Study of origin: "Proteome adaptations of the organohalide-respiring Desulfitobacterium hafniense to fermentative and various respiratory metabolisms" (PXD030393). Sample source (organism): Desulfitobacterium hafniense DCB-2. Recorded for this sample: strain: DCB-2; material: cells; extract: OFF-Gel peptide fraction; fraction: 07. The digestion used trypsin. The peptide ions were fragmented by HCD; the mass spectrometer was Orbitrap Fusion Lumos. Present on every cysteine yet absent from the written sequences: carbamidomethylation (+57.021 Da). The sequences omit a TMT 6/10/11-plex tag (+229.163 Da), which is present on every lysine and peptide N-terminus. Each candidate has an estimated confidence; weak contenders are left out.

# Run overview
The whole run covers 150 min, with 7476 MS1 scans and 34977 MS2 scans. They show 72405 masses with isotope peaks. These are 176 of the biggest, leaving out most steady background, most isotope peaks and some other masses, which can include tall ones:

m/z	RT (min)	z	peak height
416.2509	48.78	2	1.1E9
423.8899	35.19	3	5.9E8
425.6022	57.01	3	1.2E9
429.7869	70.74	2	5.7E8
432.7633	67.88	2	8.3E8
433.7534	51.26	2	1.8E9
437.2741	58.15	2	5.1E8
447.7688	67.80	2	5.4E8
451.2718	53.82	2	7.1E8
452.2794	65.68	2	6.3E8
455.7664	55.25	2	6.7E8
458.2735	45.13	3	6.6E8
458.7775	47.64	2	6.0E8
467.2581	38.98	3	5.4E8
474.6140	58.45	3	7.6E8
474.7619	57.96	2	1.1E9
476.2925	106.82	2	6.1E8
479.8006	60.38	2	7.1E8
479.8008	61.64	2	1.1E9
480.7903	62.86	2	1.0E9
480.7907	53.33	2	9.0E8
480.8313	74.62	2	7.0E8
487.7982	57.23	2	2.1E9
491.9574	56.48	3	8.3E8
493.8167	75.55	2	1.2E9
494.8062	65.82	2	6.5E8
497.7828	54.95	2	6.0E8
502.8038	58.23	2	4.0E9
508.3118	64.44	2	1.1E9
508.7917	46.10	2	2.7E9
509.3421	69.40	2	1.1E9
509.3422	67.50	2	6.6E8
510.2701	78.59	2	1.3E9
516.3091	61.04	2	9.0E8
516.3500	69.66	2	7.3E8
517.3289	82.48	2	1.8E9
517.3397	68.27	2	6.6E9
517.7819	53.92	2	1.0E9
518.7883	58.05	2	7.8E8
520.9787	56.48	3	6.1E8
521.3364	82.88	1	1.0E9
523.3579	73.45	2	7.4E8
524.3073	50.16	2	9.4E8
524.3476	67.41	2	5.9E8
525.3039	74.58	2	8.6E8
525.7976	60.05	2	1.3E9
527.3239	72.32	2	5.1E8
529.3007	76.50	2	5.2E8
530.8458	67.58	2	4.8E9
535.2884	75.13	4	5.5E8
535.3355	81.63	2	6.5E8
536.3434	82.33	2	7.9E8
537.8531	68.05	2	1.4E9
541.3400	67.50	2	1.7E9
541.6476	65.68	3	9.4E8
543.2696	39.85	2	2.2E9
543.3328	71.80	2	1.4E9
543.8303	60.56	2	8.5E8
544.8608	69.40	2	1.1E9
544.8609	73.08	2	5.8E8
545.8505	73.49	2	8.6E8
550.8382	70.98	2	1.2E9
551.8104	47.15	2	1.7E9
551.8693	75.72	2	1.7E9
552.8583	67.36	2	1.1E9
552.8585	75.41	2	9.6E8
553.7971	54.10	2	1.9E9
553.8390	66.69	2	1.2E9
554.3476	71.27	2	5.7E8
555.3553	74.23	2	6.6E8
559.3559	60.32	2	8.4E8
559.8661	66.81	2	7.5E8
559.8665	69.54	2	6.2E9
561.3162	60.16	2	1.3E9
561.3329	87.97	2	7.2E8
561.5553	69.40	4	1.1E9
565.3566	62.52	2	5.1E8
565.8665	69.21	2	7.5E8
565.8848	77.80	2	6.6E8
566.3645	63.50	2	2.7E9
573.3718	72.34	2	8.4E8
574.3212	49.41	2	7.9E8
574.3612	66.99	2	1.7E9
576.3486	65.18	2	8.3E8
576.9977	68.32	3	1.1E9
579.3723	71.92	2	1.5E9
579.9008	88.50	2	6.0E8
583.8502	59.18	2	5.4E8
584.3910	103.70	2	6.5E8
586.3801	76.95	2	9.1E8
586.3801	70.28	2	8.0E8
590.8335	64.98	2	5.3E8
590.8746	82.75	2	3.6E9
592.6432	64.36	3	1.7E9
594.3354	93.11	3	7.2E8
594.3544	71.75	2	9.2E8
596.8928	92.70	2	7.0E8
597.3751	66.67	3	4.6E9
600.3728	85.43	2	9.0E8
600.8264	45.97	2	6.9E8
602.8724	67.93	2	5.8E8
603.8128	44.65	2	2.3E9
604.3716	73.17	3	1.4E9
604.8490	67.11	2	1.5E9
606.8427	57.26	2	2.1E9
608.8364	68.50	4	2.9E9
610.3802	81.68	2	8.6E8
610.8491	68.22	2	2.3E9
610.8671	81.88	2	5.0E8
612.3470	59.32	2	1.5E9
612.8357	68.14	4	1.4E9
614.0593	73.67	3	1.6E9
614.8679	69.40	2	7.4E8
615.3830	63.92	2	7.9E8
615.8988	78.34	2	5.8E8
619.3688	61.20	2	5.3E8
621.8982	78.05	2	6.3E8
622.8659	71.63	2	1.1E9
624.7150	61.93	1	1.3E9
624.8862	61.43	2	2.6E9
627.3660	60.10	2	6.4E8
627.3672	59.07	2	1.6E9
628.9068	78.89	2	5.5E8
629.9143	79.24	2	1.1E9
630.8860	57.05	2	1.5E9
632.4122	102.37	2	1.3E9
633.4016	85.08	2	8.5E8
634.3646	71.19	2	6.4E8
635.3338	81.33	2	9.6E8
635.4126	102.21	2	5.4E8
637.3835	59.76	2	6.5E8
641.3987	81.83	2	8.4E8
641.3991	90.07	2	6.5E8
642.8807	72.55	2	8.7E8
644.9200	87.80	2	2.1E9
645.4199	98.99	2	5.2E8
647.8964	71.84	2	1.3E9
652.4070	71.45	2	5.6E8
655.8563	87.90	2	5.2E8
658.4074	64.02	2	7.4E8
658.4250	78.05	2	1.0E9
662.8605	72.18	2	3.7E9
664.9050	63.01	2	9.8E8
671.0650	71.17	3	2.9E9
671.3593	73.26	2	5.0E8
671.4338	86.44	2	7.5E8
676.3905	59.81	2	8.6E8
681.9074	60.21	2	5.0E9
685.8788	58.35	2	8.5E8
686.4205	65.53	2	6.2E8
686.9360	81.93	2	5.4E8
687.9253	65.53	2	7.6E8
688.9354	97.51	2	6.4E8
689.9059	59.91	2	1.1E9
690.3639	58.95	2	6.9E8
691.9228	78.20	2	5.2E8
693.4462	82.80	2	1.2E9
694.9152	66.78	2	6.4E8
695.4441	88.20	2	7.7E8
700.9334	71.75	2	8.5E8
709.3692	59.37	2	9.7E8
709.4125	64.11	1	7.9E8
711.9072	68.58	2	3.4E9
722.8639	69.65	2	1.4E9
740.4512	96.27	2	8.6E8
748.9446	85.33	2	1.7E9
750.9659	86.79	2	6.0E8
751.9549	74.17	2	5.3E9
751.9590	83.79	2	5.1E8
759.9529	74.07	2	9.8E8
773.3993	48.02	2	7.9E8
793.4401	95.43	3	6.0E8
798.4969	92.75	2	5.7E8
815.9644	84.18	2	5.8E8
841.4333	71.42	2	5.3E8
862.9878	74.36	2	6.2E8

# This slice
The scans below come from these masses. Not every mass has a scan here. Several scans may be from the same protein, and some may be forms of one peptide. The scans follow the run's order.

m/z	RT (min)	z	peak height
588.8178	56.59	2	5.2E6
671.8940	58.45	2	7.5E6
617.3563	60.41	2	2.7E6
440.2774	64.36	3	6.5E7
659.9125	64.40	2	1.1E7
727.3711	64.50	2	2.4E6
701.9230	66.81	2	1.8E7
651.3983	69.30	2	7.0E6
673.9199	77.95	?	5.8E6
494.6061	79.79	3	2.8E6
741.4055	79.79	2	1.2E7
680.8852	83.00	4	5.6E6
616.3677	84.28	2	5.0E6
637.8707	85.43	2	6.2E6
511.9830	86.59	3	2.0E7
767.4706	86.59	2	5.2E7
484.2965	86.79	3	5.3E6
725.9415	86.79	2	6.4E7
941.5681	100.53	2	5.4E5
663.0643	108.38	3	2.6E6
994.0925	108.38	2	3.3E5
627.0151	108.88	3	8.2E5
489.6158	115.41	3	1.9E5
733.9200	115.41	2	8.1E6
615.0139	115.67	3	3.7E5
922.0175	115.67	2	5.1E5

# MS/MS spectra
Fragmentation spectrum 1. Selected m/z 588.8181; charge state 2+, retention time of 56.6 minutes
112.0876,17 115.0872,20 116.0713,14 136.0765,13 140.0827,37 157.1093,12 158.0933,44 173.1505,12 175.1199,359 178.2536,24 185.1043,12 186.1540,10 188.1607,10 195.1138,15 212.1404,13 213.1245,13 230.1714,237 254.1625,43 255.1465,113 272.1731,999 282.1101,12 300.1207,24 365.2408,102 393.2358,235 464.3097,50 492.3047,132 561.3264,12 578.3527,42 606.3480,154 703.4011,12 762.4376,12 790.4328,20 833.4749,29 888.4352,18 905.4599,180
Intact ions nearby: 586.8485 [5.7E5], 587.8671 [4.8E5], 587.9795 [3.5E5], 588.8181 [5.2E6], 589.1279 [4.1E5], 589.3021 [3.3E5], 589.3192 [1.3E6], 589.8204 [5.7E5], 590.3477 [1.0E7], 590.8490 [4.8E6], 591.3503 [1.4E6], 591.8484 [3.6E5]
Peak identities: 175.1199 is y1; 272.1731 is y2; 393.2358 is b1; 492.3047 is b2; 606.3480 is b3; 703.4011 is b4; 790.4328 is b5; 905.4599 is b6; 157.1093 is y1-H2O; 158.0933 is y1-NH3; 254.1625 is y2-H2O; 255.1465 is y2-NH3; 888.4352 is b6-NH3; 365.2408 is a1; 464.3097 is a2; 578.3527 is a3; 762.4376 is a5; 282.1101 is int(PSD-H2O); 300.1207 is int(PSD); 112.0876 is immonium R-NH3; 136.0765 is immonium Y; 230.1714 is tag ion
Best hit: YVNPSDPR
Estimated confidence: firm, 99%
Lower-ranked matches: none close
From: D-lactate dehydrogenase (cytochrome) (Dhaf_3228, B8G1J4)

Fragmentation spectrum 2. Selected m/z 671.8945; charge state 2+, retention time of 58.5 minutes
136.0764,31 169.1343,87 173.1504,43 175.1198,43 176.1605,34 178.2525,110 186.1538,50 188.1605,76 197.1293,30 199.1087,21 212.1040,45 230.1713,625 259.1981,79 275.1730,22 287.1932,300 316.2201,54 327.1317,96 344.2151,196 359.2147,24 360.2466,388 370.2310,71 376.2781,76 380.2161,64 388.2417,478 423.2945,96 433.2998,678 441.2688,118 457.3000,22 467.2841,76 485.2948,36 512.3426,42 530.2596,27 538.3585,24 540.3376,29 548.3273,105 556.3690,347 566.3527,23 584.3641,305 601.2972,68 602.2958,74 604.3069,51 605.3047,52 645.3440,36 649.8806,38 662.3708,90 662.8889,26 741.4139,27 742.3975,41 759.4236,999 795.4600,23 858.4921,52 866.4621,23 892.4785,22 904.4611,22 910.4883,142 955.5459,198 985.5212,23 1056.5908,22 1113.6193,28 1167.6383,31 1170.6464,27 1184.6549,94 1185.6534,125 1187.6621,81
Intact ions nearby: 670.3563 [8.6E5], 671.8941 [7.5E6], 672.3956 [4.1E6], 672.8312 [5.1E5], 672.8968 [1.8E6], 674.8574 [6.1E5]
Peak identities: 376.2781 is y1; 433.2998 is y2; 548.3273 is y3; 662.3708 is y4; 759.4236 is y5; 380.2161 is y5++; 858.4921 is y6; 955.5459 is y7; 1056.5908 is y8; 287.1932 is b1; 388.2417 is b2; 485.2948 is b3; 584.3641 is b4; 795.4600 is b6; 910.4883 is b7; 645.3440 is y4-NH3; 741.4139 is y5-H2O; 742.3975 is y5-NH3; 370.2310 is b2-H2O; 467.2841 is b3-H2O; 566.3527 is b4-H2O; 892.4785 is b7-H2O; 259.1981 is a1; 360.2466 is a2; 457.3000 is a3; 556.3690 is a4; 662.8889 is precursor-H2O++; 169.1343 is int(PV-CO); 197.1293 is int(PV); 199.1087 is int(TP); 212.1040 is int(PN); 327.1317 is int(PND); 230.1713 is tag ion
Best hit: GTPVPNDGK
Estimated confidence: firm, 99%
Lower-ranked matches: none close
From: Uncharacterized protein (Dhaf_3035, B8FZZ7)

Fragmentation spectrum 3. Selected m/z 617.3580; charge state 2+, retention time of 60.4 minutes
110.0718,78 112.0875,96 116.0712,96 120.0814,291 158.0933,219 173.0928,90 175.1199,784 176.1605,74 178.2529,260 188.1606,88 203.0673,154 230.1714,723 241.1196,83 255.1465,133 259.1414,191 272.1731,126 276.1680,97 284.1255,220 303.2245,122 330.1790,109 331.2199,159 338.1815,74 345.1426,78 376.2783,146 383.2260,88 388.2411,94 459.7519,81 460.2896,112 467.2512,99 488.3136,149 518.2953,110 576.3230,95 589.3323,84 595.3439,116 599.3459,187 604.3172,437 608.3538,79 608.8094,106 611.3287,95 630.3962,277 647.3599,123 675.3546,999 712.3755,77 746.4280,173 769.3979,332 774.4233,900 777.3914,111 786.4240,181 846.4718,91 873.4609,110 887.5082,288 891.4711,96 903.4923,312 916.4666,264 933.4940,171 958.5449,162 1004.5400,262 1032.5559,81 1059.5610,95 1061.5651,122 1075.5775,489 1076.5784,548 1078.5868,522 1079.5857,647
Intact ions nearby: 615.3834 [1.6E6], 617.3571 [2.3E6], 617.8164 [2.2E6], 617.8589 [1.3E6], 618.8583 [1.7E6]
Peak identities: 175.1199 is y1; 276.1680 is y2; 460.2896 is y4; 630.3962 is y6; 846.4718 is y8; 903.4923 is y9; 331.2199 is b1; 388.2411 is b2; 604.3172 is b4; 675.3546 is b5; 774.4233 is b6; 887.5082 is b7; 958.5449 is b8; 158.0933 is y1-NH3; 259.1414 is y2-NH3; 330.1790 is y3-NH3; 303.2245 is a1; 576.3230 is a4; 647.3599 is a5; 746.4280 is a6; 608.3538 is precursor-H2O++; 345.1426 is int(GSQ(deam)A); 112.0875 is immonium R-NH3; 230.1714 is tag ion
Best hit: TGSQ(deam)AVLATR
Estimated confidence: firm, 98%
Lower-ranked matches: none close
From: Precorrin-2 C20-methyltransferase (Dhaf_1297, B8G235)

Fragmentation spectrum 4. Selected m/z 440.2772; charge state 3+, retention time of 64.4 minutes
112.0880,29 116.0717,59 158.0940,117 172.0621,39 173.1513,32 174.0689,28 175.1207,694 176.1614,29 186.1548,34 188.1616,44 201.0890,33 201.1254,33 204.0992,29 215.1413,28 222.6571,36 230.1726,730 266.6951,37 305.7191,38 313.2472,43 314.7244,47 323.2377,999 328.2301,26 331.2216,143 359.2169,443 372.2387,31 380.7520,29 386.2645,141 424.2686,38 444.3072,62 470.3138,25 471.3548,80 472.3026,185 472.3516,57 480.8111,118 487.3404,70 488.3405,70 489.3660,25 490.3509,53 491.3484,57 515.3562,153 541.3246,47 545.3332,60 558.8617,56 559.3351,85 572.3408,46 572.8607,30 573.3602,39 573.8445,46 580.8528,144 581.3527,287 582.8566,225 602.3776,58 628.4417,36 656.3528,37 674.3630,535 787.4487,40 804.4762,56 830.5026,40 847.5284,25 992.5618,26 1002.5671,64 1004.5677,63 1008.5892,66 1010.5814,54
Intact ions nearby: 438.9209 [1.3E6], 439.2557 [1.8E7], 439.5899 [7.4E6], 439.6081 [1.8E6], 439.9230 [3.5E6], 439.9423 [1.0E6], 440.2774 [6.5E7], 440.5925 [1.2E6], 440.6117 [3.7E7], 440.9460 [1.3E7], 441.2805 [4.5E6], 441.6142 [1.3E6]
Peak identities: 175.1207 is y1; 266.6951 is y2++; 323.2377 is y3++; 380.7520 is y4++; 847.5284 is y5; 424.2686 is y5++; 480.8111 is y6++; 359.2169 is b1; 472.3026 is b2; 559.3351 is b3; 674.3630 is b4; 787.4487 is b5; 572.8607 is b6++; 158.0940 is y1-NH3; 515.3562 is y2-NH3; 628.4417 is y3-NH3; 314.7244 is y3-NH3++; 372.2387 is y4-NH3++; 830.5026 is y5-NH3; 541.3246 is b3-H2O; 656.3528 is b4-H2O; 331.2216 is a1; 444.3072 is a2; 201.1254 is int(IS); 471.3548 is int(LK); 112.0880 is immonium R-NH3; 230.1726 is tag ion; 573.3602 is b6++ isotope
Best hit: EISDLKR
Estimated confidence: firm, 99%
Lower-ranked matches: none close
From: D-lactate dehydrogenase (cytochrome) (Dhaf_3228, B8G1J4)

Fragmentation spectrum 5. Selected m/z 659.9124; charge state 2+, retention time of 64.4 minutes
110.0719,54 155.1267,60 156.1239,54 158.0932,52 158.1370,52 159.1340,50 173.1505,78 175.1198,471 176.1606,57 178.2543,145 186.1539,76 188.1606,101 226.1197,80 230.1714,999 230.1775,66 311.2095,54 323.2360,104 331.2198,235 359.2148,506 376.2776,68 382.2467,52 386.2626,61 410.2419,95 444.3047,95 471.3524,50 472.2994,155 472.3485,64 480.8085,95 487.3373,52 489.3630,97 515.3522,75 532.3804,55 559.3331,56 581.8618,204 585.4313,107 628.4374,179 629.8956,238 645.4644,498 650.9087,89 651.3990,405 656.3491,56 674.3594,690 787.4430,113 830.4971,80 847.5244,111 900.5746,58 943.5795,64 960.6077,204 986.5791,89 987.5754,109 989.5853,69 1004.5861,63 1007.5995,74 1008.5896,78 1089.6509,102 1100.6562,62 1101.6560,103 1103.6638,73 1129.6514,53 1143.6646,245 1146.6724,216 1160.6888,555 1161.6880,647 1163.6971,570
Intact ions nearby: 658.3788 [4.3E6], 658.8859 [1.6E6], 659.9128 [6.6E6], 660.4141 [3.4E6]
The same neutral mass as scan 4, in a different charge state and at about the same time. Shared peaks include that scan's b1, b2, b3, b4, b5, y1, y5 and y6++.
Peak identities: 175.1198 is y1; 532.3804 is y2; 645.4644 is y3; 847.5244 is y5; 960.6077 is y6; 480.8085 is y6++; 359.2148 is b1; 472.2994 is b2; 559.3331 is b3; 674.3594 is b4; 787.4430 is b5; 158.0932 is y1-NH3; 515.3522 is y2-NH3; 628.4374 is y3-NH3; 830.4971 is y5-NH3; 943.5795 is y6-NH3; 656.3491 is b4-H2O; 331.2198 is a1; 444.3047 is a2; 650.9087 is precursor-H2O++; 651.3990 is precursor-NH3++; 471.3524 is int(LK); 230.1714 is tag ion
Best hit: EISDLKR
Estimated confidence: firm, 99%
Lower-ranked matches: none close
From: D-lactate dehydrogenase (cytochrome) (Dhaf_3228, B8G1J4)

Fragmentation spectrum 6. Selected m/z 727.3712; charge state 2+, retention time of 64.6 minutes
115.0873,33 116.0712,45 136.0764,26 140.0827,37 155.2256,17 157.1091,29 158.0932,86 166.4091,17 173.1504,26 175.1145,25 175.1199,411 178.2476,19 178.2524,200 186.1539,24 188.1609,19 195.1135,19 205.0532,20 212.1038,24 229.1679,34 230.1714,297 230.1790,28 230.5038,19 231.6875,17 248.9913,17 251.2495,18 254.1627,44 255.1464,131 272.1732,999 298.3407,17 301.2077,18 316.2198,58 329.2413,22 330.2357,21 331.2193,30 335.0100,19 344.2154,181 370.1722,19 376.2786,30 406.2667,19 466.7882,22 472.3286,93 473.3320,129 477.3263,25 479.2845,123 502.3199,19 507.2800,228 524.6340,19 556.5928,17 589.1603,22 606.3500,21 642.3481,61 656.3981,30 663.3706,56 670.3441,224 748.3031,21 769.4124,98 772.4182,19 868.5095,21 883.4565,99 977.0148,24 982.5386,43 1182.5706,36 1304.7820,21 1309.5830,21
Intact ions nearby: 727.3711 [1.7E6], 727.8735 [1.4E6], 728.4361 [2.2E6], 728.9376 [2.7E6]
Relative to scan 1, the neutral mass is about 277.11 Da heavier. Shared peaks include that scan's y1 and y2. Shifted by that mass: scan 1's b1 to 670.3441 (b3 here), b2 to 769.4124 (b4 here), b3 to 883.4565 (b5 here), b6 to 1182.5706 (b8 here).
Peak identities: 175.1199 is y1; 272.1732 is y2; 344.2154 is b1; 507.2800 is b2; 670.3441 is b3; 769.4124 is b4; 883.4565 is b5; 1182.5706 is b8; 157.1091 is y1-H2O; 158.0932 is y1-NH3; 254.1627 is y2-H2O; 255.1464 is y2-NH3; 370.1722 is y3-NH3; 316.2198 is a1; 479.2845 is a2; 642.3481 is a3; 212.1038 is int(NP); 136.0764 is immonium Y; 230.1714 is tag ion
Best hit: NYYVNPSDPR
Estimated confidence: firm, 99%
Lower-ranked matches: none close
From: D-lactate dehydrogenase (cytochrome) (Dhaf_3228, B8G1J4)

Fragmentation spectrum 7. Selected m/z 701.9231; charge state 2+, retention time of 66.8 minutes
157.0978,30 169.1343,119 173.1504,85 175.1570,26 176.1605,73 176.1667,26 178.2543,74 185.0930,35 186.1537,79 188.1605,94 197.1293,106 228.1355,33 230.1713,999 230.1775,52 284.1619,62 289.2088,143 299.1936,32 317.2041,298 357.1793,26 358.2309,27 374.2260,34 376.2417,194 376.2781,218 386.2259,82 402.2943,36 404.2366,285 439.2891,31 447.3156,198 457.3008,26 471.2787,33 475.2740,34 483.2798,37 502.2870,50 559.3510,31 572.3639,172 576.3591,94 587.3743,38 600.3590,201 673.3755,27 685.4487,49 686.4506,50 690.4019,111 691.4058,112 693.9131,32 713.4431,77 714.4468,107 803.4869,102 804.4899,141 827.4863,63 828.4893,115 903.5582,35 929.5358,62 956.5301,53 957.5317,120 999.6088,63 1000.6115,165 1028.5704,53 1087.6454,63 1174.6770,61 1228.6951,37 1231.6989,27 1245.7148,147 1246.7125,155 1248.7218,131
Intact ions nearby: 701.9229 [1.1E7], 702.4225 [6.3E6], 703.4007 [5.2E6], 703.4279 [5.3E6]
Peak identities: 376.2781 is y1; 447.3156 is y2; 576.3591 is y3; 690.4019 is y4; 803.4869 is y5; 999.6088 is y7; 317.2041 is b1; 404.2366 is b2; 600.3590 is b4; 713.4431 is b5; 827.4863 is b6; 956.5301 is b7; 673.3755 is y4-NH3; 386.2259 is b2-H2O; 483.2798 is b3-H2O; 289.2088 is a1; 376.2417 is a2; 572.3639 is a4; 685.4487 is a5; 284.1619 is int(SPV); 357.1793 is int(LNE); 230.1713 is tag ion
Best hit: SSPVLNEAK
Estimated confidence: firm, 99%
Lower-ranked matches: none close
From: Uncharacterized protein (Dhaf_3035, B8FZZ7)

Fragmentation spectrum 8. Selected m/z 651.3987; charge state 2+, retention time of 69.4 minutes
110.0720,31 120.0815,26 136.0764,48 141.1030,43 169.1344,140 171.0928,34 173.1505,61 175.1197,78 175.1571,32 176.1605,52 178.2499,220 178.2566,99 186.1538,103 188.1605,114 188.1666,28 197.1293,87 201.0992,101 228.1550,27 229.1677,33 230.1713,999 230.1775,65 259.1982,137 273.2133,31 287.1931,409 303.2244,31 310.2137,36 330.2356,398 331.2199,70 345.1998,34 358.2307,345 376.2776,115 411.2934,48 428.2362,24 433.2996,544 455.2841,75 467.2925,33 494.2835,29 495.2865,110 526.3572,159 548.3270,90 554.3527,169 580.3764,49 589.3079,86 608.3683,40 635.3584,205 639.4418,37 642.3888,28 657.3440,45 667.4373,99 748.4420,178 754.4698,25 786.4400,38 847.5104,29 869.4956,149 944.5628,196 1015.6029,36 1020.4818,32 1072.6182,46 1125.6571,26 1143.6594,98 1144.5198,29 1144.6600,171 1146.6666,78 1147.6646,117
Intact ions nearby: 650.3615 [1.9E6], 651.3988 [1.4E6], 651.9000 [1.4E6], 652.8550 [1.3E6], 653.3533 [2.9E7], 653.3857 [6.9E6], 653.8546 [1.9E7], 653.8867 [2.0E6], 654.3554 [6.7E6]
Peak identities: 376.2776 is y1; 433.2996 is y2; 548.3270 is y3; 635.3584 is y4; 748.4420 is y5; 847.5104 is y6; 944.5628 is y7; 1015.6029 is y8; 287.1931 is b1; 358.2307 is b2; 455.2841 is b3; 554.3527 is b4; 667.4373 is b5; 754.4698 is b6; 869.4956 is b7; 259.1982 is a1; 330.2356 is a2; 526.3572 is a4; 639.4418 is a5; 642.3888 is precursor-H2O++; 169.1344 is int(PV-CO); 197.1293 is int(PV); 310.2137 is int(PVL); 230.1713 is tag ion
Best hit: GAPVLSDGK
Estimated confidence: firm, 99%
Lower-ranked matches: none close
From: Uncharacterized protein (Dhaf_3035, B8FZZ7)

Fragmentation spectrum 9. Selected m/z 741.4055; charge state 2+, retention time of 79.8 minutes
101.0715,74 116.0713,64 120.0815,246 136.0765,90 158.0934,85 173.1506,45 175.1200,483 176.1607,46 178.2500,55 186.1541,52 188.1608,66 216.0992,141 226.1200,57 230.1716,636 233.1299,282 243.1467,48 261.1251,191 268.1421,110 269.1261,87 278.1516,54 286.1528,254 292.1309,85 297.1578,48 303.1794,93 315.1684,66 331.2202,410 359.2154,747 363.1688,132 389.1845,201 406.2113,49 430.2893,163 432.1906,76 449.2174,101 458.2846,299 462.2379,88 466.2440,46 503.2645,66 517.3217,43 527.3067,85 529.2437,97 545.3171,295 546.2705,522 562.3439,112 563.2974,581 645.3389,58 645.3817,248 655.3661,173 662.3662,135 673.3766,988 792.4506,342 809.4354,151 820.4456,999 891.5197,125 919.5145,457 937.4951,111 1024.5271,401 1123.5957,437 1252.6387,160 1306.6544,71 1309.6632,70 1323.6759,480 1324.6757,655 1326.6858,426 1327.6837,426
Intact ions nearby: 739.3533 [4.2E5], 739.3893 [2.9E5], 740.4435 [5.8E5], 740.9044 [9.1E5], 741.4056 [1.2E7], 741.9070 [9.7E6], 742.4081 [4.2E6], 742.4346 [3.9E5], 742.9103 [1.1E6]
Peak identities: 175.1200 is y1; 303.1794 is y2; 466.2440 is y3; 563.2974 is y4; 662.3662 is y5; 809.4354 is y6; 937.4951 is y7; 1024.5271 is y8; 1123.5957 is y9; 359.2154 is b1; 458.2846 is b2; 545.3171 is b3; 673.3766 is b4; 820.4456 is b5; 919.5145 is b6; 158.0934 is y1-NH3; 286.1528 is y2-NH3; 449.2174 is y3-NH3; 546.2705 is y4-NH3; 645.3389 is y5-NH3; 527.3067 is b3-H2O; 655.3661 is b4-H2O; 331.2202 is a1; 430.2893 is a2; 517.3217 is a3; 645.3817 is a4; 792.4506 is a5; 891.5197 is a6; 216.0992 is int(SQ); 233.1299 is int(PY-CO); 261.1251 is int(PY); 292.1309 is int(YQ); 297.1578 is int(VSQ-H2O); 315.1684 is int(VSQ); 363.1688 is int(SQF); 389.1845 is int(PYQ); 462.2379 is int(VSQF); 101.0715 is immonium Q; 120.0815 is immonium F; 136.0765 is immonium Y; 230.1716 is tag ion
Best hit: EVSQFVPYQR
Estimated confidence: firm, 99%
Lower-ranked matches: none close
From: D-lactate dehydrogenase (cytochrome) (Dhaf_3228, B8G1J4)

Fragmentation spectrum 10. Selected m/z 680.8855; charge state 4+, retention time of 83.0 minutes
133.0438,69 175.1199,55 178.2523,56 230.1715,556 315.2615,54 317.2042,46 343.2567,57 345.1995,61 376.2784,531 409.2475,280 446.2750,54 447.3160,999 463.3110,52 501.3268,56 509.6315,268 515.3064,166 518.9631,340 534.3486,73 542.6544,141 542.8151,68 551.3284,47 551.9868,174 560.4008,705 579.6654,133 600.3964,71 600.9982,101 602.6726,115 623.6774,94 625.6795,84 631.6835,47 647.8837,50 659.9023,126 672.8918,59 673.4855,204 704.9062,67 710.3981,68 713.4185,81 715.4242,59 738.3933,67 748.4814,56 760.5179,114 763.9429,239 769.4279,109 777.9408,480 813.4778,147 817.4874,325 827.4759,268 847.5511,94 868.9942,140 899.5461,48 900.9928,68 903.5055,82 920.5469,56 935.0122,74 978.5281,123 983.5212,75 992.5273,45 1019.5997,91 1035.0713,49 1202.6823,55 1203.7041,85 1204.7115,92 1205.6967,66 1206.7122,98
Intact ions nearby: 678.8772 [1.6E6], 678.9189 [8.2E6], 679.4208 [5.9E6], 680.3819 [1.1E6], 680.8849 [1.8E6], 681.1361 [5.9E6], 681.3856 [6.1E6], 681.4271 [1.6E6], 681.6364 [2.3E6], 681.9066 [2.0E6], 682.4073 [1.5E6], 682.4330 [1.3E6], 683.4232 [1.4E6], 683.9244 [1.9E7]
Peak identities: 376.2784 is y1; 447.3160 is y2; 560.4008 is y3; 673.4855 is y4; 760.5179 is y5; 920.5469 is y6; 345.1995 is b1; 817.4874 is b3; 409.2475 is b3++; 551.3284 is b5++; 713.4185 is b8++; 777.9408 is b9++; 518.9631 is b9+++; 827.4759 is b10++; 551.9868 is b10+++; 900.9928 is b11++; 600.9982 is b11+++; 542.8151 is b5-NH3++; 647.8837 is b7-NH3++; 704.9062 is b8-NH3++; 769.4279 is b9-NH3++; 317.2042 is a1; 133.0438 is immonium C(cam); 230.1715 is tag ion
Best hit: DKDQRPLNEVM(ox)CSLLAK
Estimated confidence: firm, 99%
Lower-ranked matches: none close
From: D-lactate dehydrogenase (cytochrome) (Dhaf_3228, B8G1J4)
Likely also present: IGDVTIASK/2 at m/z 681.43, with 463.3110 is y2; 515.3064 is b3; 534.3486 is y3; 715.4242 is b5; 748.4814 is y5; 847.5511 is y6; 899.5461 is b7; 1019.5997 is y8

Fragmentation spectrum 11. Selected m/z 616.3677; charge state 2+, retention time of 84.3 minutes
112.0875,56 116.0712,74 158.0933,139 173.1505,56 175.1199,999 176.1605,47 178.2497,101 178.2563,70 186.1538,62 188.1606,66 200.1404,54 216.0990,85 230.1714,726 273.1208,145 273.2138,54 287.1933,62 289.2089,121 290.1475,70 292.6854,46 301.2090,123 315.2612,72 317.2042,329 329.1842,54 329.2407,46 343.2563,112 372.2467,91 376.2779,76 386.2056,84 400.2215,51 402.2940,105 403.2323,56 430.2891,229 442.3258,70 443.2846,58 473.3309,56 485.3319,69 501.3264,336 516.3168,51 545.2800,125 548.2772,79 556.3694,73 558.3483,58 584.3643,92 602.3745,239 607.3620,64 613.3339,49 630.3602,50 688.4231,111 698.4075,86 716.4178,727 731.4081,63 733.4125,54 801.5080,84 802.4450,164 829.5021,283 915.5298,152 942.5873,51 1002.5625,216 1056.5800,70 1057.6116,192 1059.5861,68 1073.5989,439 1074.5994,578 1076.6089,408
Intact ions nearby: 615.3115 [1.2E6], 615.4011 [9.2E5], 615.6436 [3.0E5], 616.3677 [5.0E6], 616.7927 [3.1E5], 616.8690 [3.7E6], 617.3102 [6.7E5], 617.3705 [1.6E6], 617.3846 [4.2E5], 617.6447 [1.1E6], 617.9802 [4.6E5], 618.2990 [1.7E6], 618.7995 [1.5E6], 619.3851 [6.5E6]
Peak identities: 175.1199 is y1; 290.1475 is y2; 403.2323 is y3; 516.3168 is y4; 630.3602 is y5; 731.4081 is y6; 802.4450 is y7; 915.5298 is y8; 317.2042 is b1; 430.2891 is b2; 501.3264 is b3; 602.3745 is b4; 716.4178 is b5; 829.5021 is b6; 942.5873 is b7; 1057.6116 is b8; 158.0933 is y1-NH3; 273.1208 is y2-NH3; 386.2056 is y3-NH3; 613.3339 is y5-NH3; 584.3643 is b4-H2O; 698.4075 is b5-H2O; 289.2089 is a1; 402.2940 is a2; 473.3309 is a3; 688.4231 is a5; 801.5080 is a6; 607.3620 is precursor-H2O++; 216.0990 is int(TN); 329.1842 is int(TNL); 400.2215 is int(LATN); 112.0875 is immonium R-NH3; 230.1714 is tag ion
Best hit: SLATNLLDR
Estimated confidence: firm, 99%
Lower-ranked matches: none close
From: Uncharacterized protein (Dhaf_3035, B8FZZ7)

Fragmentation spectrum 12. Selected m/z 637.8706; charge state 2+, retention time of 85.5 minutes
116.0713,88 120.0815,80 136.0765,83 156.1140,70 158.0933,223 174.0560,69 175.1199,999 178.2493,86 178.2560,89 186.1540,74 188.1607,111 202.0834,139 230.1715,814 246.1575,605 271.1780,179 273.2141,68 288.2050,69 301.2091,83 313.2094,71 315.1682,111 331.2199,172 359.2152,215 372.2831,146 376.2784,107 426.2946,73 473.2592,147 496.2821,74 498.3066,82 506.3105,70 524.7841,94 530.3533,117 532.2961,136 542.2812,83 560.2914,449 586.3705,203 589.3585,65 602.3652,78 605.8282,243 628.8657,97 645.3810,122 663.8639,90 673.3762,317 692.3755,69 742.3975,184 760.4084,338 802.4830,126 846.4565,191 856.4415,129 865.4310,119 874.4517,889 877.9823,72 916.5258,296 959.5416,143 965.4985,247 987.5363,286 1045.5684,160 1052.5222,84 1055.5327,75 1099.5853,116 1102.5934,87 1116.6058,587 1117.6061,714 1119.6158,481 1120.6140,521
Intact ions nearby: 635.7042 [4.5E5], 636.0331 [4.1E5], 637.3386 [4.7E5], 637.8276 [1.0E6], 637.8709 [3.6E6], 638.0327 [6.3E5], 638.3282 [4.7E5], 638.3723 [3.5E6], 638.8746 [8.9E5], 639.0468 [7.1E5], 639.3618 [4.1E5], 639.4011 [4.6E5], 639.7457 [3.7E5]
Peak identities: 175.1199 is y1; 288.2050 is y2; 602.3652 is y5; 802.4830 is y7; 916.5258 is y8; 359.2152 is b1; 473.2592 is b2; 560.2914 is b3; 673.3762 is b4; 760.4084 is b5; 874.4517 is b6; 987.5363 is b7; 158.0933 is y1-NH3; 271.1780 is y2-NH3; 498.3066 is y4-NH3; 542.2812 is b3-H2O; 742.3975 is b5-H2O; 856.4415 is b6-H2O; 331.2199 is a1; 532.2961 is a3; 645.3810 is a4; 846.4565 is a6; 959.5416 is a7; 628.8657 is precursor-H2O++; 202.0834 is int(NS); 315.1682 is int(NSL); 230.1715 is tag ion
Best hit: ENSLSNLLR
Estimated confidence: firm, 99%
Lower-ranked matches: none close
From: Uncharacterized protein (Dhaf_3035, B8FZZ7)

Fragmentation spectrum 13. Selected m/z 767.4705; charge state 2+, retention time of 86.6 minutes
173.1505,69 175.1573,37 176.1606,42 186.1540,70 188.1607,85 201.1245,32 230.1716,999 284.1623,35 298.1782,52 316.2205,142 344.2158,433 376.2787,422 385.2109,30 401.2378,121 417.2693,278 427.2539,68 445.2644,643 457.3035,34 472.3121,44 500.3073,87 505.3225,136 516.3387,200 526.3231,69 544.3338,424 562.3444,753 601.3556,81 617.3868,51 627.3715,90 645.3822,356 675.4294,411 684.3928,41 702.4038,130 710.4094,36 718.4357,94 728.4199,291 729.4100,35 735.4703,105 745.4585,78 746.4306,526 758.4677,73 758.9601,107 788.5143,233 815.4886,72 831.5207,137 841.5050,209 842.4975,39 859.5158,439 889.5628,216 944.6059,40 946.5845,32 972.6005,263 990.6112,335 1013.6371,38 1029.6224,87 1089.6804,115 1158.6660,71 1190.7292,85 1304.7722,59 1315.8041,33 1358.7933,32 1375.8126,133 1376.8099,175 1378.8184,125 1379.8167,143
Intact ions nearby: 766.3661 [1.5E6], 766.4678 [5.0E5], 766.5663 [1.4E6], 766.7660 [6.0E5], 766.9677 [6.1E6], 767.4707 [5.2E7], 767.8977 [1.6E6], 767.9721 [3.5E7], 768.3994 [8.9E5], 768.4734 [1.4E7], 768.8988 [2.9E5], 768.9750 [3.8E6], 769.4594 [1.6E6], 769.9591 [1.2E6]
Peak identities: 376.2787 is y1; 505.3225 is y2; 562.3444 is y3; 675.4294 is y4; 788.5143 is y5; 889.5628 is y6; 990.6112 is y7; 1089.6804 is y8; 1190.7292 is y9; 344.2158 is b1; 445.2644 is b2; 544.3338 is b3; 645.3822 is b4; 746.4306 is b5; 859.5158 is b6; 972.6005 is b7; 1029.6224 is b8; 1158.6660 is b9; 427.2539 is b2-H2O; 526.3231 is b3-H2O; 627.3715 is b4-H2O; 728.4199 is b5-H2O; 729.4100 is b5-NH3; 841.5050 is b6-H2O; 316.2205 is a1; 417.2693 is a2; 516.3387 is a3; 617.3868 is a4; 718.4357 is a5; 831.5207 is a6; 944.6059 is a7; 758.4677 is precursor-H2O++; 758.9601 is precursor-NH3++; 201.1245 is int(TV); 230.1716 is tag ion
Best hit: NTVTTLIGEK
Estimated confidence: firm, 99%
Lower-ranked matches: none close
From: Precorrin-2 C20-methyltransferase (Dhaf_1297, B8G235)

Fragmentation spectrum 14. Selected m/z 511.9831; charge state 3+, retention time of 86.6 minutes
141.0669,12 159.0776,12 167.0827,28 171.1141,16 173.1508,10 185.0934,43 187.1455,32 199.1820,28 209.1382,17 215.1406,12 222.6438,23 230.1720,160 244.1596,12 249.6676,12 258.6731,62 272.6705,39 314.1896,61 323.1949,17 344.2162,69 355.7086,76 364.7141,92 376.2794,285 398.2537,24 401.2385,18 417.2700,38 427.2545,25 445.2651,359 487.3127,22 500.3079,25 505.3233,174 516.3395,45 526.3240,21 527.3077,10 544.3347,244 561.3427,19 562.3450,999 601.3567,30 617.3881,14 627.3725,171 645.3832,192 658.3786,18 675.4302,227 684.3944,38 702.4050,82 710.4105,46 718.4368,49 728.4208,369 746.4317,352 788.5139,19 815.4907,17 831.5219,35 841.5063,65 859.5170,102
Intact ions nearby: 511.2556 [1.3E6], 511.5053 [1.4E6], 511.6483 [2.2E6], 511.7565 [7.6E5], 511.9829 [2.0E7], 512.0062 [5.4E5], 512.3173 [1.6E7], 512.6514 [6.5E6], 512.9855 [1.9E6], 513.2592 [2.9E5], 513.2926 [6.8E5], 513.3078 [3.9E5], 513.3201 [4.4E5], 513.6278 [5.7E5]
The same neutral mass as scan 13, at another charge and at about the same time. Recurring here: that scan's b4, b5, b6, y1, y2, y3, y4 and y5.
Peak identities: 376.2794 is y1; 505.3233 is y2; 562.3450 is y3; 675.4302 is y4; 788.5139 is y5; 344.2162 is b1; 445.2651 is b2; 544.3347 is b3; 645.3832 is b4; 746.4317 is b5; 859.5170 is b6; 487.3127 is y2-H2O; 244.1596 is y2-H2O++; 272.6705 is y3-H2O++; 427.2545 is b2-H2O; 526.3240 is b3-H2O; 527.3077 is b3-NH3; 627.3725 is b4-H2O; 728.4208 is b5-H2O; 841.5063 is b6-H2O; 417.2700 is a2; 516.3395 is a3; 617.3881 is a4; 718.4368 is a5; 831.5219 is a6; 171.1141 is int(IG); 187.1455 is int(TL-CO); 215.1406 is int(TL); 230.1720 is tag ion
Best hit: NTVTTLIGEK
Estimated confidence: firm, 99%
Lower-ranked matches: none close
From: Precorrin-2 C20-methyltransferase (Dhaf_1297, B8G235)

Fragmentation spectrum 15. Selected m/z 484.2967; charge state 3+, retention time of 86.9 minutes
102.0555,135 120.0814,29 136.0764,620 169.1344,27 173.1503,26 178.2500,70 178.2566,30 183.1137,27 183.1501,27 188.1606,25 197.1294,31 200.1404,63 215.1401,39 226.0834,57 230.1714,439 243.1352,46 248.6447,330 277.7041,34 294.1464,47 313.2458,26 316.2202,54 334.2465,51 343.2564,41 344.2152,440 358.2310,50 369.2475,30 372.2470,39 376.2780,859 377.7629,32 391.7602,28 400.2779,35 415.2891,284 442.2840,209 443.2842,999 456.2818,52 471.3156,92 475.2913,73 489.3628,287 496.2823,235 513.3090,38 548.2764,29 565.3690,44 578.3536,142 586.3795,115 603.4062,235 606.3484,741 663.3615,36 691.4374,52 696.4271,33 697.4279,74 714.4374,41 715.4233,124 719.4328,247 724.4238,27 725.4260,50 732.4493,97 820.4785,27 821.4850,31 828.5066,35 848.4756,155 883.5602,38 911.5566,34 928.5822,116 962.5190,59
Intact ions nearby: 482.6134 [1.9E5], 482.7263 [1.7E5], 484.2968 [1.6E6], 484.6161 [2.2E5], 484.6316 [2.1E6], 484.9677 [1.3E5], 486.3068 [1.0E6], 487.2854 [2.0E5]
Peak identities: 376.2780 is y1; 489.3628 is y2; 603.4062 is y3; 732.4493 is y4; 344.2152 is b1; 443.2842 is b2; 606.3484 is b3; 719.4328 is b4; 848.4756 is b5; 962.5190 is b6; 586.3795 is y3-NH3; 714.4374 is y4-H2O; 715.4233 is y4-NH3; 828.5066 is y5-NH3; 316.2202 is a1; 415.2891 is a2; 578.3536 is a3; 691.4374 is a4; 820.4785 is a5; 215.1401 is int(LE-CO); 243.1352 is int(LE); 102.0555 is immonium E; 136.0764 is immonium Y; 230.1714 is tag ion
Best hit: NVYLENLK
Estimated confidence: firm, 99%
Lower-ranked matches: none close
From: D-lactate dehydrogenase (cytochrome) (Dhaf_3228, B8G1J4)

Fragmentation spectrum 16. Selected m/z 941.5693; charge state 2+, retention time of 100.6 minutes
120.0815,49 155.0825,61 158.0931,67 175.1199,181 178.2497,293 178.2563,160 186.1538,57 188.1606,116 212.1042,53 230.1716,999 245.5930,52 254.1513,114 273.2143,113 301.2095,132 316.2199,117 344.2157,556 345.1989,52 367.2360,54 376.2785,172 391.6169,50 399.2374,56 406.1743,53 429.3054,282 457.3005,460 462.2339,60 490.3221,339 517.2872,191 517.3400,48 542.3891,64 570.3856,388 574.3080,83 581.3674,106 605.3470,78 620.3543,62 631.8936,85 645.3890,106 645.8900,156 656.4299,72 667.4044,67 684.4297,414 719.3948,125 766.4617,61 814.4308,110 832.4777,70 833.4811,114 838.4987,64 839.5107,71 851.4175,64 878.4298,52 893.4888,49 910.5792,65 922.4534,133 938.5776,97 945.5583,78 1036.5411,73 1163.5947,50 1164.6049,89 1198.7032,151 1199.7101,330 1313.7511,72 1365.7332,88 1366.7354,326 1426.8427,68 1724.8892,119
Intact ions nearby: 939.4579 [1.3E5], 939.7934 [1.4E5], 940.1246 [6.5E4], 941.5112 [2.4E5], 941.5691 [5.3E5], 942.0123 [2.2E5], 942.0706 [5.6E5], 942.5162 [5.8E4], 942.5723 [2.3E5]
Peak identities: 376.2785 is y1; 490.3221 is y2; 605.3470 is y3; 719.3948 is y4; 832.4777 is y5; 945.5583 is y6; 1198.7032 is y9; 344.2157 is b1; 457.3005 is b2; 570.3856 is b3; 684.4297 is b4; 838.4987 is b6; 667.4044 is b4-NH3; 316.2199 is a1; 429.3054 is a2; 542.3891 is a3; 656.4299 is a4; 254.1513 is int(PGV); 367.2360 is int(PGVI); 230.1716 is tag ion
Best hit: NLLNPGVIINDNK
Estimated confidence: firm, 99%
Lower-ranked matches: none close
From: D-lactate dehydrogenase (cytochrome) (Dhaf_3228, B8G1J4)

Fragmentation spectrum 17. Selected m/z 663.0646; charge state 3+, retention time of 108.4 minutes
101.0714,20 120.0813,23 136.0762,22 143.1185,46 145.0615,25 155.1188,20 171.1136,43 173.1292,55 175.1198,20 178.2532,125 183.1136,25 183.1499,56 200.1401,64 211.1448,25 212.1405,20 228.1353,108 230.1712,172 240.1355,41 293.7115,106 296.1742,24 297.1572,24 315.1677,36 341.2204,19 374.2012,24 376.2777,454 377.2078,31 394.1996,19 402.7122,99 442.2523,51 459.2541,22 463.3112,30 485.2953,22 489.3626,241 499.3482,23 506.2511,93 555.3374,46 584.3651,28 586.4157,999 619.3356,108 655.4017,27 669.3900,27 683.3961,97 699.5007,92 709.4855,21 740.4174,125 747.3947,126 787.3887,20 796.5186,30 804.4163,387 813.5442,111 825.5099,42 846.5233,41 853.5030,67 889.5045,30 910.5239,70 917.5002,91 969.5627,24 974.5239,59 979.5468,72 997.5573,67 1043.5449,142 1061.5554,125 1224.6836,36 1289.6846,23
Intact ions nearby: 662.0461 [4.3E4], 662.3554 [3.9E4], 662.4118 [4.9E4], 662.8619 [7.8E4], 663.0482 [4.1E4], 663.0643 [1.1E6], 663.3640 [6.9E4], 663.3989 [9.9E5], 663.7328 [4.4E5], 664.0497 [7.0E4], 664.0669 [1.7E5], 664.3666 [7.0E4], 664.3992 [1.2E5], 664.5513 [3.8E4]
Peak identities: 376.2777 is y1; 489.3626 is y2; 586.4157 is y3; 293.7115 is y3++; 699.5007 is y4; 813.5442 is y5; 377.2078 is b1; 506.2511 is b2; 619.3356 is b3; 747.3947 is b4; 804.4163 is b5; 917.5002 is b6; 974.5239 is b7; 1061.5554 is b8; 796.5186 is y5-NH3; 442.2523 is b2-CH4SO; 555.3374 is b3-CH4SO; 683.3961 is b4-CH4SO; 740.4174 is b5-CH4SO; 787.3887 is b5-NH3; 853.5030 is b6-CH4SO; 910.5239 is b7-CH4SO; 997.5573 is b8-CH4SO; 1043.5449 is b8-H2O; 1224.6836 is b10-CH4SO; 889.5045 is a6; 143.1185 is int(GL-CO); 145.0615 is int(GS); 171.1136 is int(GL); 183.1499 is int(LP-CO); 200.1401 is int(IN-CO); 211.1448 is int(LP); 228.1353 is int(IN); 297.1572 is int(SIN-H2O); 315.1677 is int(SIN); 341.2204 is int(INL); 101.0714 is immonium Q; 230.1712 is tag ion
Best hit: M(ox)ELQGLGSINLPLK
Estimated confidence: firm, 99%
Lower-ranked matches: none close
From: Uncharacterized protein (Dhaf_3035, B8FZZ7)

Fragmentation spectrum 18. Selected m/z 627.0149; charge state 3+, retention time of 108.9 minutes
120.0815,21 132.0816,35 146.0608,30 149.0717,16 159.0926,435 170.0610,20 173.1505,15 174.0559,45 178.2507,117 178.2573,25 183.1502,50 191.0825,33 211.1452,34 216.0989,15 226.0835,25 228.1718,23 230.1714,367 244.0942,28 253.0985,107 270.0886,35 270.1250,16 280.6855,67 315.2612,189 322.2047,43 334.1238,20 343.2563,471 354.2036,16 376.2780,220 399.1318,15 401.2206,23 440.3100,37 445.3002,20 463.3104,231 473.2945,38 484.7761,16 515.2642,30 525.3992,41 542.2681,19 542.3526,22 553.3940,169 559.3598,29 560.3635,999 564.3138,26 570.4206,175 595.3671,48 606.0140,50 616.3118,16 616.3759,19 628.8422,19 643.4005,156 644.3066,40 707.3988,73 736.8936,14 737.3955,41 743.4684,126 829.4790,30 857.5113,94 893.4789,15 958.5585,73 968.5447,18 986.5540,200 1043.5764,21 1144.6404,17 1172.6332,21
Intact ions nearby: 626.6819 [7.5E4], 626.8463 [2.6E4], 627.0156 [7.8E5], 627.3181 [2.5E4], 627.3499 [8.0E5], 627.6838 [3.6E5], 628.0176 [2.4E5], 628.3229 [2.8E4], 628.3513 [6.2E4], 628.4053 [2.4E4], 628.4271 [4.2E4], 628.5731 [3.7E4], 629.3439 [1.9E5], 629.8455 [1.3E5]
Peak identities: 376.2780 is y1; 463.3104 is y2; 560.3635 is y3; 280.6855 is y3++; 707.3988 is y4; 354.2036 is y4++; 893.4789 is y5; 343.2563 is b1; 440.3100 is b2; 553.3940 is b3; 743.4684 is b4; 857.5113 is b5; 986.5540 is b6; 1172.6332 is b7; 445.3002 is y2-H2O; 542.3526 is y3-H2O; 643.4005 is y4-CH4SO; 322.2047 is y4-CH4SO++; 829.4790 is y5-CH4SO; 968.5447 is b6-H2O; 315.2612 is a1; 525.3992 is a3; 958.5585 is a6; 1144.6404 is a7; 183.1502 is int(PL-CO); 211.1452 is int(PL); 216.0989 is int(NE-CO); 226.0835 is int(NE-H2O); 244.0942 is int(NE); 334.1238 is int(WM(ox)); 401.2206 is int(PLW(kyn)); 515.2642 is int(PLW(kyn)N); 644.3066 is int(PLW(kyn)NE); 159.0926 is immonium W; 230.1714 is tag ion
Best hit: IPLW(kyn)NEWM(ox)PSK
Estimated confidence: good, 90%
Lower-ranked matches: none close
From: D-lactate dehydrogenase (cytochrome) (Dhaf_3228, B8G1J4)

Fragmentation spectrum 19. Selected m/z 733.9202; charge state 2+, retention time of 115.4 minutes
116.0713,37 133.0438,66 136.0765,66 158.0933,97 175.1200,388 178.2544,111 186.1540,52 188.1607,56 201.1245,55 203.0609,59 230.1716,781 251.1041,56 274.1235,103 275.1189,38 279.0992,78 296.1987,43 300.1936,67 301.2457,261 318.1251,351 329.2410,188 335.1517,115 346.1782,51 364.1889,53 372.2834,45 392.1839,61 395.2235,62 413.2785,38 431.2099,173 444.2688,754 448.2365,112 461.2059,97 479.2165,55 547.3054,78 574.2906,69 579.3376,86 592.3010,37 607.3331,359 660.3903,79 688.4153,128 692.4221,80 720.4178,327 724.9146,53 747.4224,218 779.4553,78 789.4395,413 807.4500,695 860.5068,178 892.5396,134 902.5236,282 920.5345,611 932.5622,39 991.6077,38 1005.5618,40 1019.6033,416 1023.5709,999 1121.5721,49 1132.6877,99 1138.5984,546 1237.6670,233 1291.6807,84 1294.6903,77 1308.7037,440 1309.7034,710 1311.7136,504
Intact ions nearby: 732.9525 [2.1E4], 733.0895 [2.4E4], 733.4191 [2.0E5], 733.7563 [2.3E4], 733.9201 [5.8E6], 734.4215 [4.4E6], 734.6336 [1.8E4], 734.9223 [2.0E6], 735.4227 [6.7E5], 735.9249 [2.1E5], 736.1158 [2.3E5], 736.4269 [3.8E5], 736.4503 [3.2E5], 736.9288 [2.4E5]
Peak identities: 175.1200 is y1; 335.1517 is y2; 448.2365 is y3; 547.3054 is y4; 660.3903 is y5; 747.4224 is y6; 860.5068 is y7; 1023.5709 is y8; 1138.5984 is y9; 329.2410 is b1; 444.2688 is b2; 607.3331 is b3; 720.4178 is b4; 807.4500 is b5; 920.5345 is b6; 1019.6033 is b7; 1132.6877 is b8; 158.0933 is y1-NH3; 318.1251 is y2-NH3; 431.2099 is y3-NH3; 1005.5618 is y8-H2O; 1121.5721 is y9-NH3; 789.4395 is b5-H2O; 902.5236 is b6-H2O; 301.2457 is a1; 579.3376 is a3; 692.4221 is a4; 779.4553 is a5; 892.5396 is a6; 991.6077 is a7; 724.9146 is precursor-H2O++; 201.1245 is int(LS); 251.1041 is int(DY-CO); 274.1235 is int(LC); 279.0992 is int(DY); 300.1936 is int(SLV); 346.1782 is int(YLS-H2O); 364.1889 is int(YLS); 392.1839 is int(DYL); 413.2785 is int(LSLV); 479.2165 is int(DYLS); 133.0438 is immonium C(cam); 136.0765 is immonium Y; 230.1716 is tag ion
Best hit: VDYLSLVLCR
Estimated confidence: firm, 99%
Lower-ranked matches: none close
From: Precorrin-2 C20-methyltransferase (Dhaf_1297, B8G235)

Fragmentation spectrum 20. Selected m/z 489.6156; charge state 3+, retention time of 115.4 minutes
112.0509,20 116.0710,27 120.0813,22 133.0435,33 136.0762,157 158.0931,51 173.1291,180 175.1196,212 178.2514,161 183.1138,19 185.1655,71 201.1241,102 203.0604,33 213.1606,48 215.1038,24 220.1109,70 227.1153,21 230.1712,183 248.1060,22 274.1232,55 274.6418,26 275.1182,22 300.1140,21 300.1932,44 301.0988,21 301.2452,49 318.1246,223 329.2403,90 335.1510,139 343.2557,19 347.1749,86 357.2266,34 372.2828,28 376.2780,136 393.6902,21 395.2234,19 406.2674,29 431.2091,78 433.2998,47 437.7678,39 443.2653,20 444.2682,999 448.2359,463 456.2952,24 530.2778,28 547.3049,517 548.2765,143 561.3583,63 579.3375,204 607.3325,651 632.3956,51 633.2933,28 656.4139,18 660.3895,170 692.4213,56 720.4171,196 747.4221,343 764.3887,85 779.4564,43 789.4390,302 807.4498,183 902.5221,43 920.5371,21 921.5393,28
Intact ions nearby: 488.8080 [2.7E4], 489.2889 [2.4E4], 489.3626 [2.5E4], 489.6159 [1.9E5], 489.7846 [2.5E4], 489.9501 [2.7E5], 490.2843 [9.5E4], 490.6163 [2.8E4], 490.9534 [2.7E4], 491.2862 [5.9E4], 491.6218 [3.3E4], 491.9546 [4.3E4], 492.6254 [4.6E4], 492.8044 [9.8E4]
The same neutral mass as scan 19, in a different charge state and at about the same time. Recurring here: scan 19's b5, b6, y1, y2, y3, y4, y5 and y6.
Peak identities: 175.1196 is y1; 335.1510 is y2; 448.2359 is y3; 547.3049 is y4; 660.3895 is y5; 747.4221 is y6; 329.2403 is b1; 444.2682 is b2; 607.3325 is b3; 720.4171 is b4; 807.4498 is b5; 920.5371 is b6; 158.0931 is y1-NH3; 318.1246 is y2-NH3; 431.2091 is y3-NH3; 530.2778 is y4-NH3; 789.4390 is b5-H2O; 902.5221 is b6-H2O; 301.2452 is a1; 579.3375 is a3; 692.4213 is a4; 779.4564 is a5; 173.1291 is int(LS-CO); 183.1138 is int(LS-H2O); 185.1655 is int(LV-CO); 201.1241 is int(LS); 213.1606 is int(LV); 274.1232 is int(LC); 300.1932 is int(SLV); 133.0435 is immonium C(cam); 136.0762 is immonium Y; 230.1712 is tag ion
Best hit: VDYLSLVLCR
Estimated confidence: firm, 99%
Lower-ranked matches: none close
From: Precorrin-2 C20-methyltransferase (Dhaf_1297, B8G235)

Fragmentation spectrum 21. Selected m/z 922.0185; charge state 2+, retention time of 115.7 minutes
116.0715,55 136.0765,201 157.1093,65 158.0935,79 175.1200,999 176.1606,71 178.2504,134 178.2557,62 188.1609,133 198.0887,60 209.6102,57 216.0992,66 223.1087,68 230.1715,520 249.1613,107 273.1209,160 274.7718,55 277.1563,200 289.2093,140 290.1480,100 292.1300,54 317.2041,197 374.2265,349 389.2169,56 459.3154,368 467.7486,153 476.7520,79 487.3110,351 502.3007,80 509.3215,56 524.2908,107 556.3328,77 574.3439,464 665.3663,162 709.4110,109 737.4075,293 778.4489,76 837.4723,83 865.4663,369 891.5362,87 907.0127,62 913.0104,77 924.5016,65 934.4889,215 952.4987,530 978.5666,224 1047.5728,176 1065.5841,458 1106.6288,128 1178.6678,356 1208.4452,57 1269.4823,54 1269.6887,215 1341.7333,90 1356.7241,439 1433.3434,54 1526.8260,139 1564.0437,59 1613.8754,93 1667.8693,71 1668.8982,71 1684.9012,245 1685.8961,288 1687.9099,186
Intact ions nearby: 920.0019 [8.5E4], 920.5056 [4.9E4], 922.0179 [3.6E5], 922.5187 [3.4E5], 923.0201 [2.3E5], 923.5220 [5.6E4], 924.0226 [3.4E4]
Peak identities: 175.1200 is y1; 290.1480 is y2; 389.2169 is y3; 502.3007 is y4; 665.3663 is y5; 778.4489 is y6; 891.5362 is y7; 978.5666 is y8; 1106.6288 is y9; 1269.6887 is y10; 1356.7241 is y11; 1526.8260 is y13; 317.2041 is b1; 374.2265 is b2; 487.3110 is b3; 574.3439 is b4; 737.4075 is b5; 865.4663 is b6; 952.4987 is b7; 1065.5841 is b8; 1178.6678 is b9; 1341.7333 is b10; 157.1093 is y1-H2O; 158.0935 is y1-NH3; 273.1209 is y2-NH3; 556.3328 is b4-H2O; 934.4889 is b7-H2O; 1047.5728 is b8-H2O; 289.2093 is a1; 459.3154 is a3; 709.4110 is a5; 837.4723 is a6; 924.5016 is a7; 913.0104 is precursor-H2O++; 198.0887 is int(QS-H2O); 216.0992 is int(QS); 249.1613 is int(IY-CO); 277.1563 is int(IY); 292.1300 is int(YQ); 136.0765 is immonium Y; 230.1715 is tag ion
Best hit: SGISYQSLIYLVDR
Estimated confidence: firm, 99%
Lower-ranked matches: none close
From: D-lactate dehydrogenase (cytochrome) (Dhaf_3228, B8G1J4)

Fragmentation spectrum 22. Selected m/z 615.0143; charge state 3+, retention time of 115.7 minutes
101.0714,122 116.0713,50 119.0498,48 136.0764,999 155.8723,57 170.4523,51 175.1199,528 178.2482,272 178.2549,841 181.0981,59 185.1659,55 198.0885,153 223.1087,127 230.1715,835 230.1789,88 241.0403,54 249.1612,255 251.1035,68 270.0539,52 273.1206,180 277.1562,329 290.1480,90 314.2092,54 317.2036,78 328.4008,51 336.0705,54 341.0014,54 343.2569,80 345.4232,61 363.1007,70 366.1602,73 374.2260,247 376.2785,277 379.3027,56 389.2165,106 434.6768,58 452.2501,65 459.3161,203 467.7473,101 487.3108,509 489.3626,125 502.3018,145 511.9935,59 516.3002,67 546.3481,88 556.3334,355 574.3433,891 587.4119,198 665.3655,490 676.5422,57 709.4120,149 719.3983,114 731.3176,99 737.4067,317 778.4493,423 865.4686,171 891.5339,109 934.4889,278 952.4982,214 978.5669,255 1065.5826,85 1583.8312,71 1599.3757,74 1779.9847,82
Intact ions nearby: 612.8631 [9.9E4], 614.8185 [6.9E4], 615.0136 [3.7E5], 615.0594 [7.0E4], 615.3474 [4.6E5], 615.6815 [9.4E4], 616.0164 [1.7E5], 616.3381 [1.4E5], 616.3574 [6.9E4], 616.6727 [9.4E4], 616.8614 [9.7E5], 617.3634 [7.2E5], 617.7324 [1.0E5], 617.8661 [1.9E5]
Same neutral mass as scan 21, in a different charge state and at about the same time. The peaks in common include scan 21's y1, y2, y3, y4, y5, y6, y7 and y8.
Peak identities: 175.1199 is y1; 290.1480 is y2; 389.2165 is y3; 502.3018 is y4; 665.3655 is y5; 778.4493 is y6; 891.5339 is y7; 978.5669 is y8; 317.2036 is b1; 374.2260 is b2; 487.3108 is b3; 574.3433 is b4; 737.4067 is b5; 865.4686 is b6; 952.4982 is b7; 1065.5826 is b8; 273.1206 is y2-NH3; 556.3334 is b4-H2O; 719.3983 is b5-H2O; 934.4889 is b7-H2O; 459.3161 is a3; 546.3481 is a4; 709.4120 is a5; 223.1087 is int(SY-CO); 249.1612 is int(IY-CO); 251.1035 is int(SY); 277.1562 is int(IY); 314.2092 is int(SLI); 101.0714 is immonium Q; 136.0764 is immonium Y; 230.1715 is tag ion
Best hit: SGISYQSLIYLVDR
Estimated confidence: firm, 99%
Lower-ranked matches: none close
From: D-lactate dehydrogenase (cytochrome) (Dhaf_3228, B8G1J4)

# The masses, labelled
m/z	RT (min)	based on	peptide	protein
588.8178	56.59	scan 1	YVNPSDPR	D-lactate dehydrogenase (cytochrome) (B8G1J4)
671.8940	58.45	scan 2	GTPVPNDGK	Uncharacterized protein (B8FZZ7)
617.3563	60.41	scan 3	TGSQ(deam)AVLATR	Precorrin-2 C20-methyltransferase (B8G235)
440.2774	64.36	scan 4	EISDLKR	D-lactate dehydrogenase (cytochrome) (B8G1J4)
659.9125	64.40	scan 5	EISDLKR	D-lactate dehydrogenase (cytochrome) (B8G1J4)
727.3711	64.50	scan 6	NYYVNPSDPR	D-lactate dehydrogenase (cytochrome) (B8G1J4)
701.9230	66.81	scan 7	SSPVLNEAK	Uncharacterized protein (B8FZZ7)
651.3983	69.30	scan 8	GAPVLSDGK	Uncharacterized protein (B8FZZ7)
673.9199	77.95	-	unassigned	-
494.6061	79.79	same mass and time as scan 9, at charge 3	EVSQFVPYQR	D-lactate dehydrogenase (cytochrome) (B8G1J4)
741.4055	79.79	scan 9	EVSQFVPYQR	D-lactate dehydrogenase (cytochrome) (B8G1J4)
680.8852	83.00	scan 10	DKDQRPLNEVM(ox)CSLLAK	D-lactate dehydrogenase (cytochrome) (B8G1J4)
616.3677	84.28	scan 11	SLATNLLDR	Uncharacterized protein (B8FZZ7)
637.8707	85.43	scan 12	ENSLSNLLR	Uncharacterized protein (B8FZZ7)
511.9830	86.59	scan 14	NTVTTLIGEK	Precorrin-2 C20-methyltransferase (B8G235)
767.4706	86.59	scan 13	NTVTTLIGEK	Precorrin-2 C20-methyltransferase (B8G235)
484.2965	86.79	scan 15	NVYLENLK	D-lactate dehydrogenase (cytochrome) (B8G1J4)
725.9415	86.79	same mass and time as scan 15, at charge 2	NVYLENLK	D-lactate dehydrogenase (cytochrome) (B8G1J4)
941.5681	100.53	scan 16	NLLNPGVIINDNK	D-lactate dehydrogenase (cytochrome) (B8G1J4)
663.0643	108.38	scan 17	M(ox)ELQGLGSINLPLK	Uncharacterized protein (B8FZZ7)
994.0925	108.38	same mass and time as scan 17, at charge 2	M(ox)ELQGLGSINLPLK	Uncharacterized protein (B8FZZ7)
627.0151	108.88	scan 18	IPLW(kyn)NEWM(ox)PSK	D-lactate dehydrogenase (cytochrome) (B8G1J4)
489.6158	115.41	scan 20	VDYLSLVLCR	Precorrin-2 C20-methyltransferase (B8G235)
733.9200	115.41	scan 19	VDYLSLVLCR	Precorrin-2 C20-methyltransferase (B8G235)
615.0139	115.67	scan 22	SGISYQSLIYLVDR	D-lactate dehydrogenase (cytochrome) (B8G1J4)
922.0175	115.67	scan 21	SGISYQSLIYLVDR	D-lactate dehydrogenase (cytochrome) (B8G1J4)

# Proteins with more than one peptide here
- Scans 1, 4, 5, 6, 9, 10, 15, 16, 18, 21 and 22: 9 peptides of D-lactate dehydrogenase (cytochrome) (Dhaf_3228, B8G1J4). These scans cover residues 12-21, 43-52, 541-561, 601-607, 714-724, 763-779 and 959-972 of its 978 residues.
- Scans 2, 7, 8, 11, 12 and 17: 6 peptides of Uncharacterized protein (Dhaf_3035, B8FZZ7). These scans cover residues 1-14, 105-113, 148-156, 400-417 and 528-536 of its 676 residues.
- Scans 3, 13, 14, 19 and 20: 3 peptides of Precorrin-2 C20-methyltransferase (Dhaf_1297, B8G235). These scans cover residues 10-19, 205-214 and 234-243 of its 247 residues.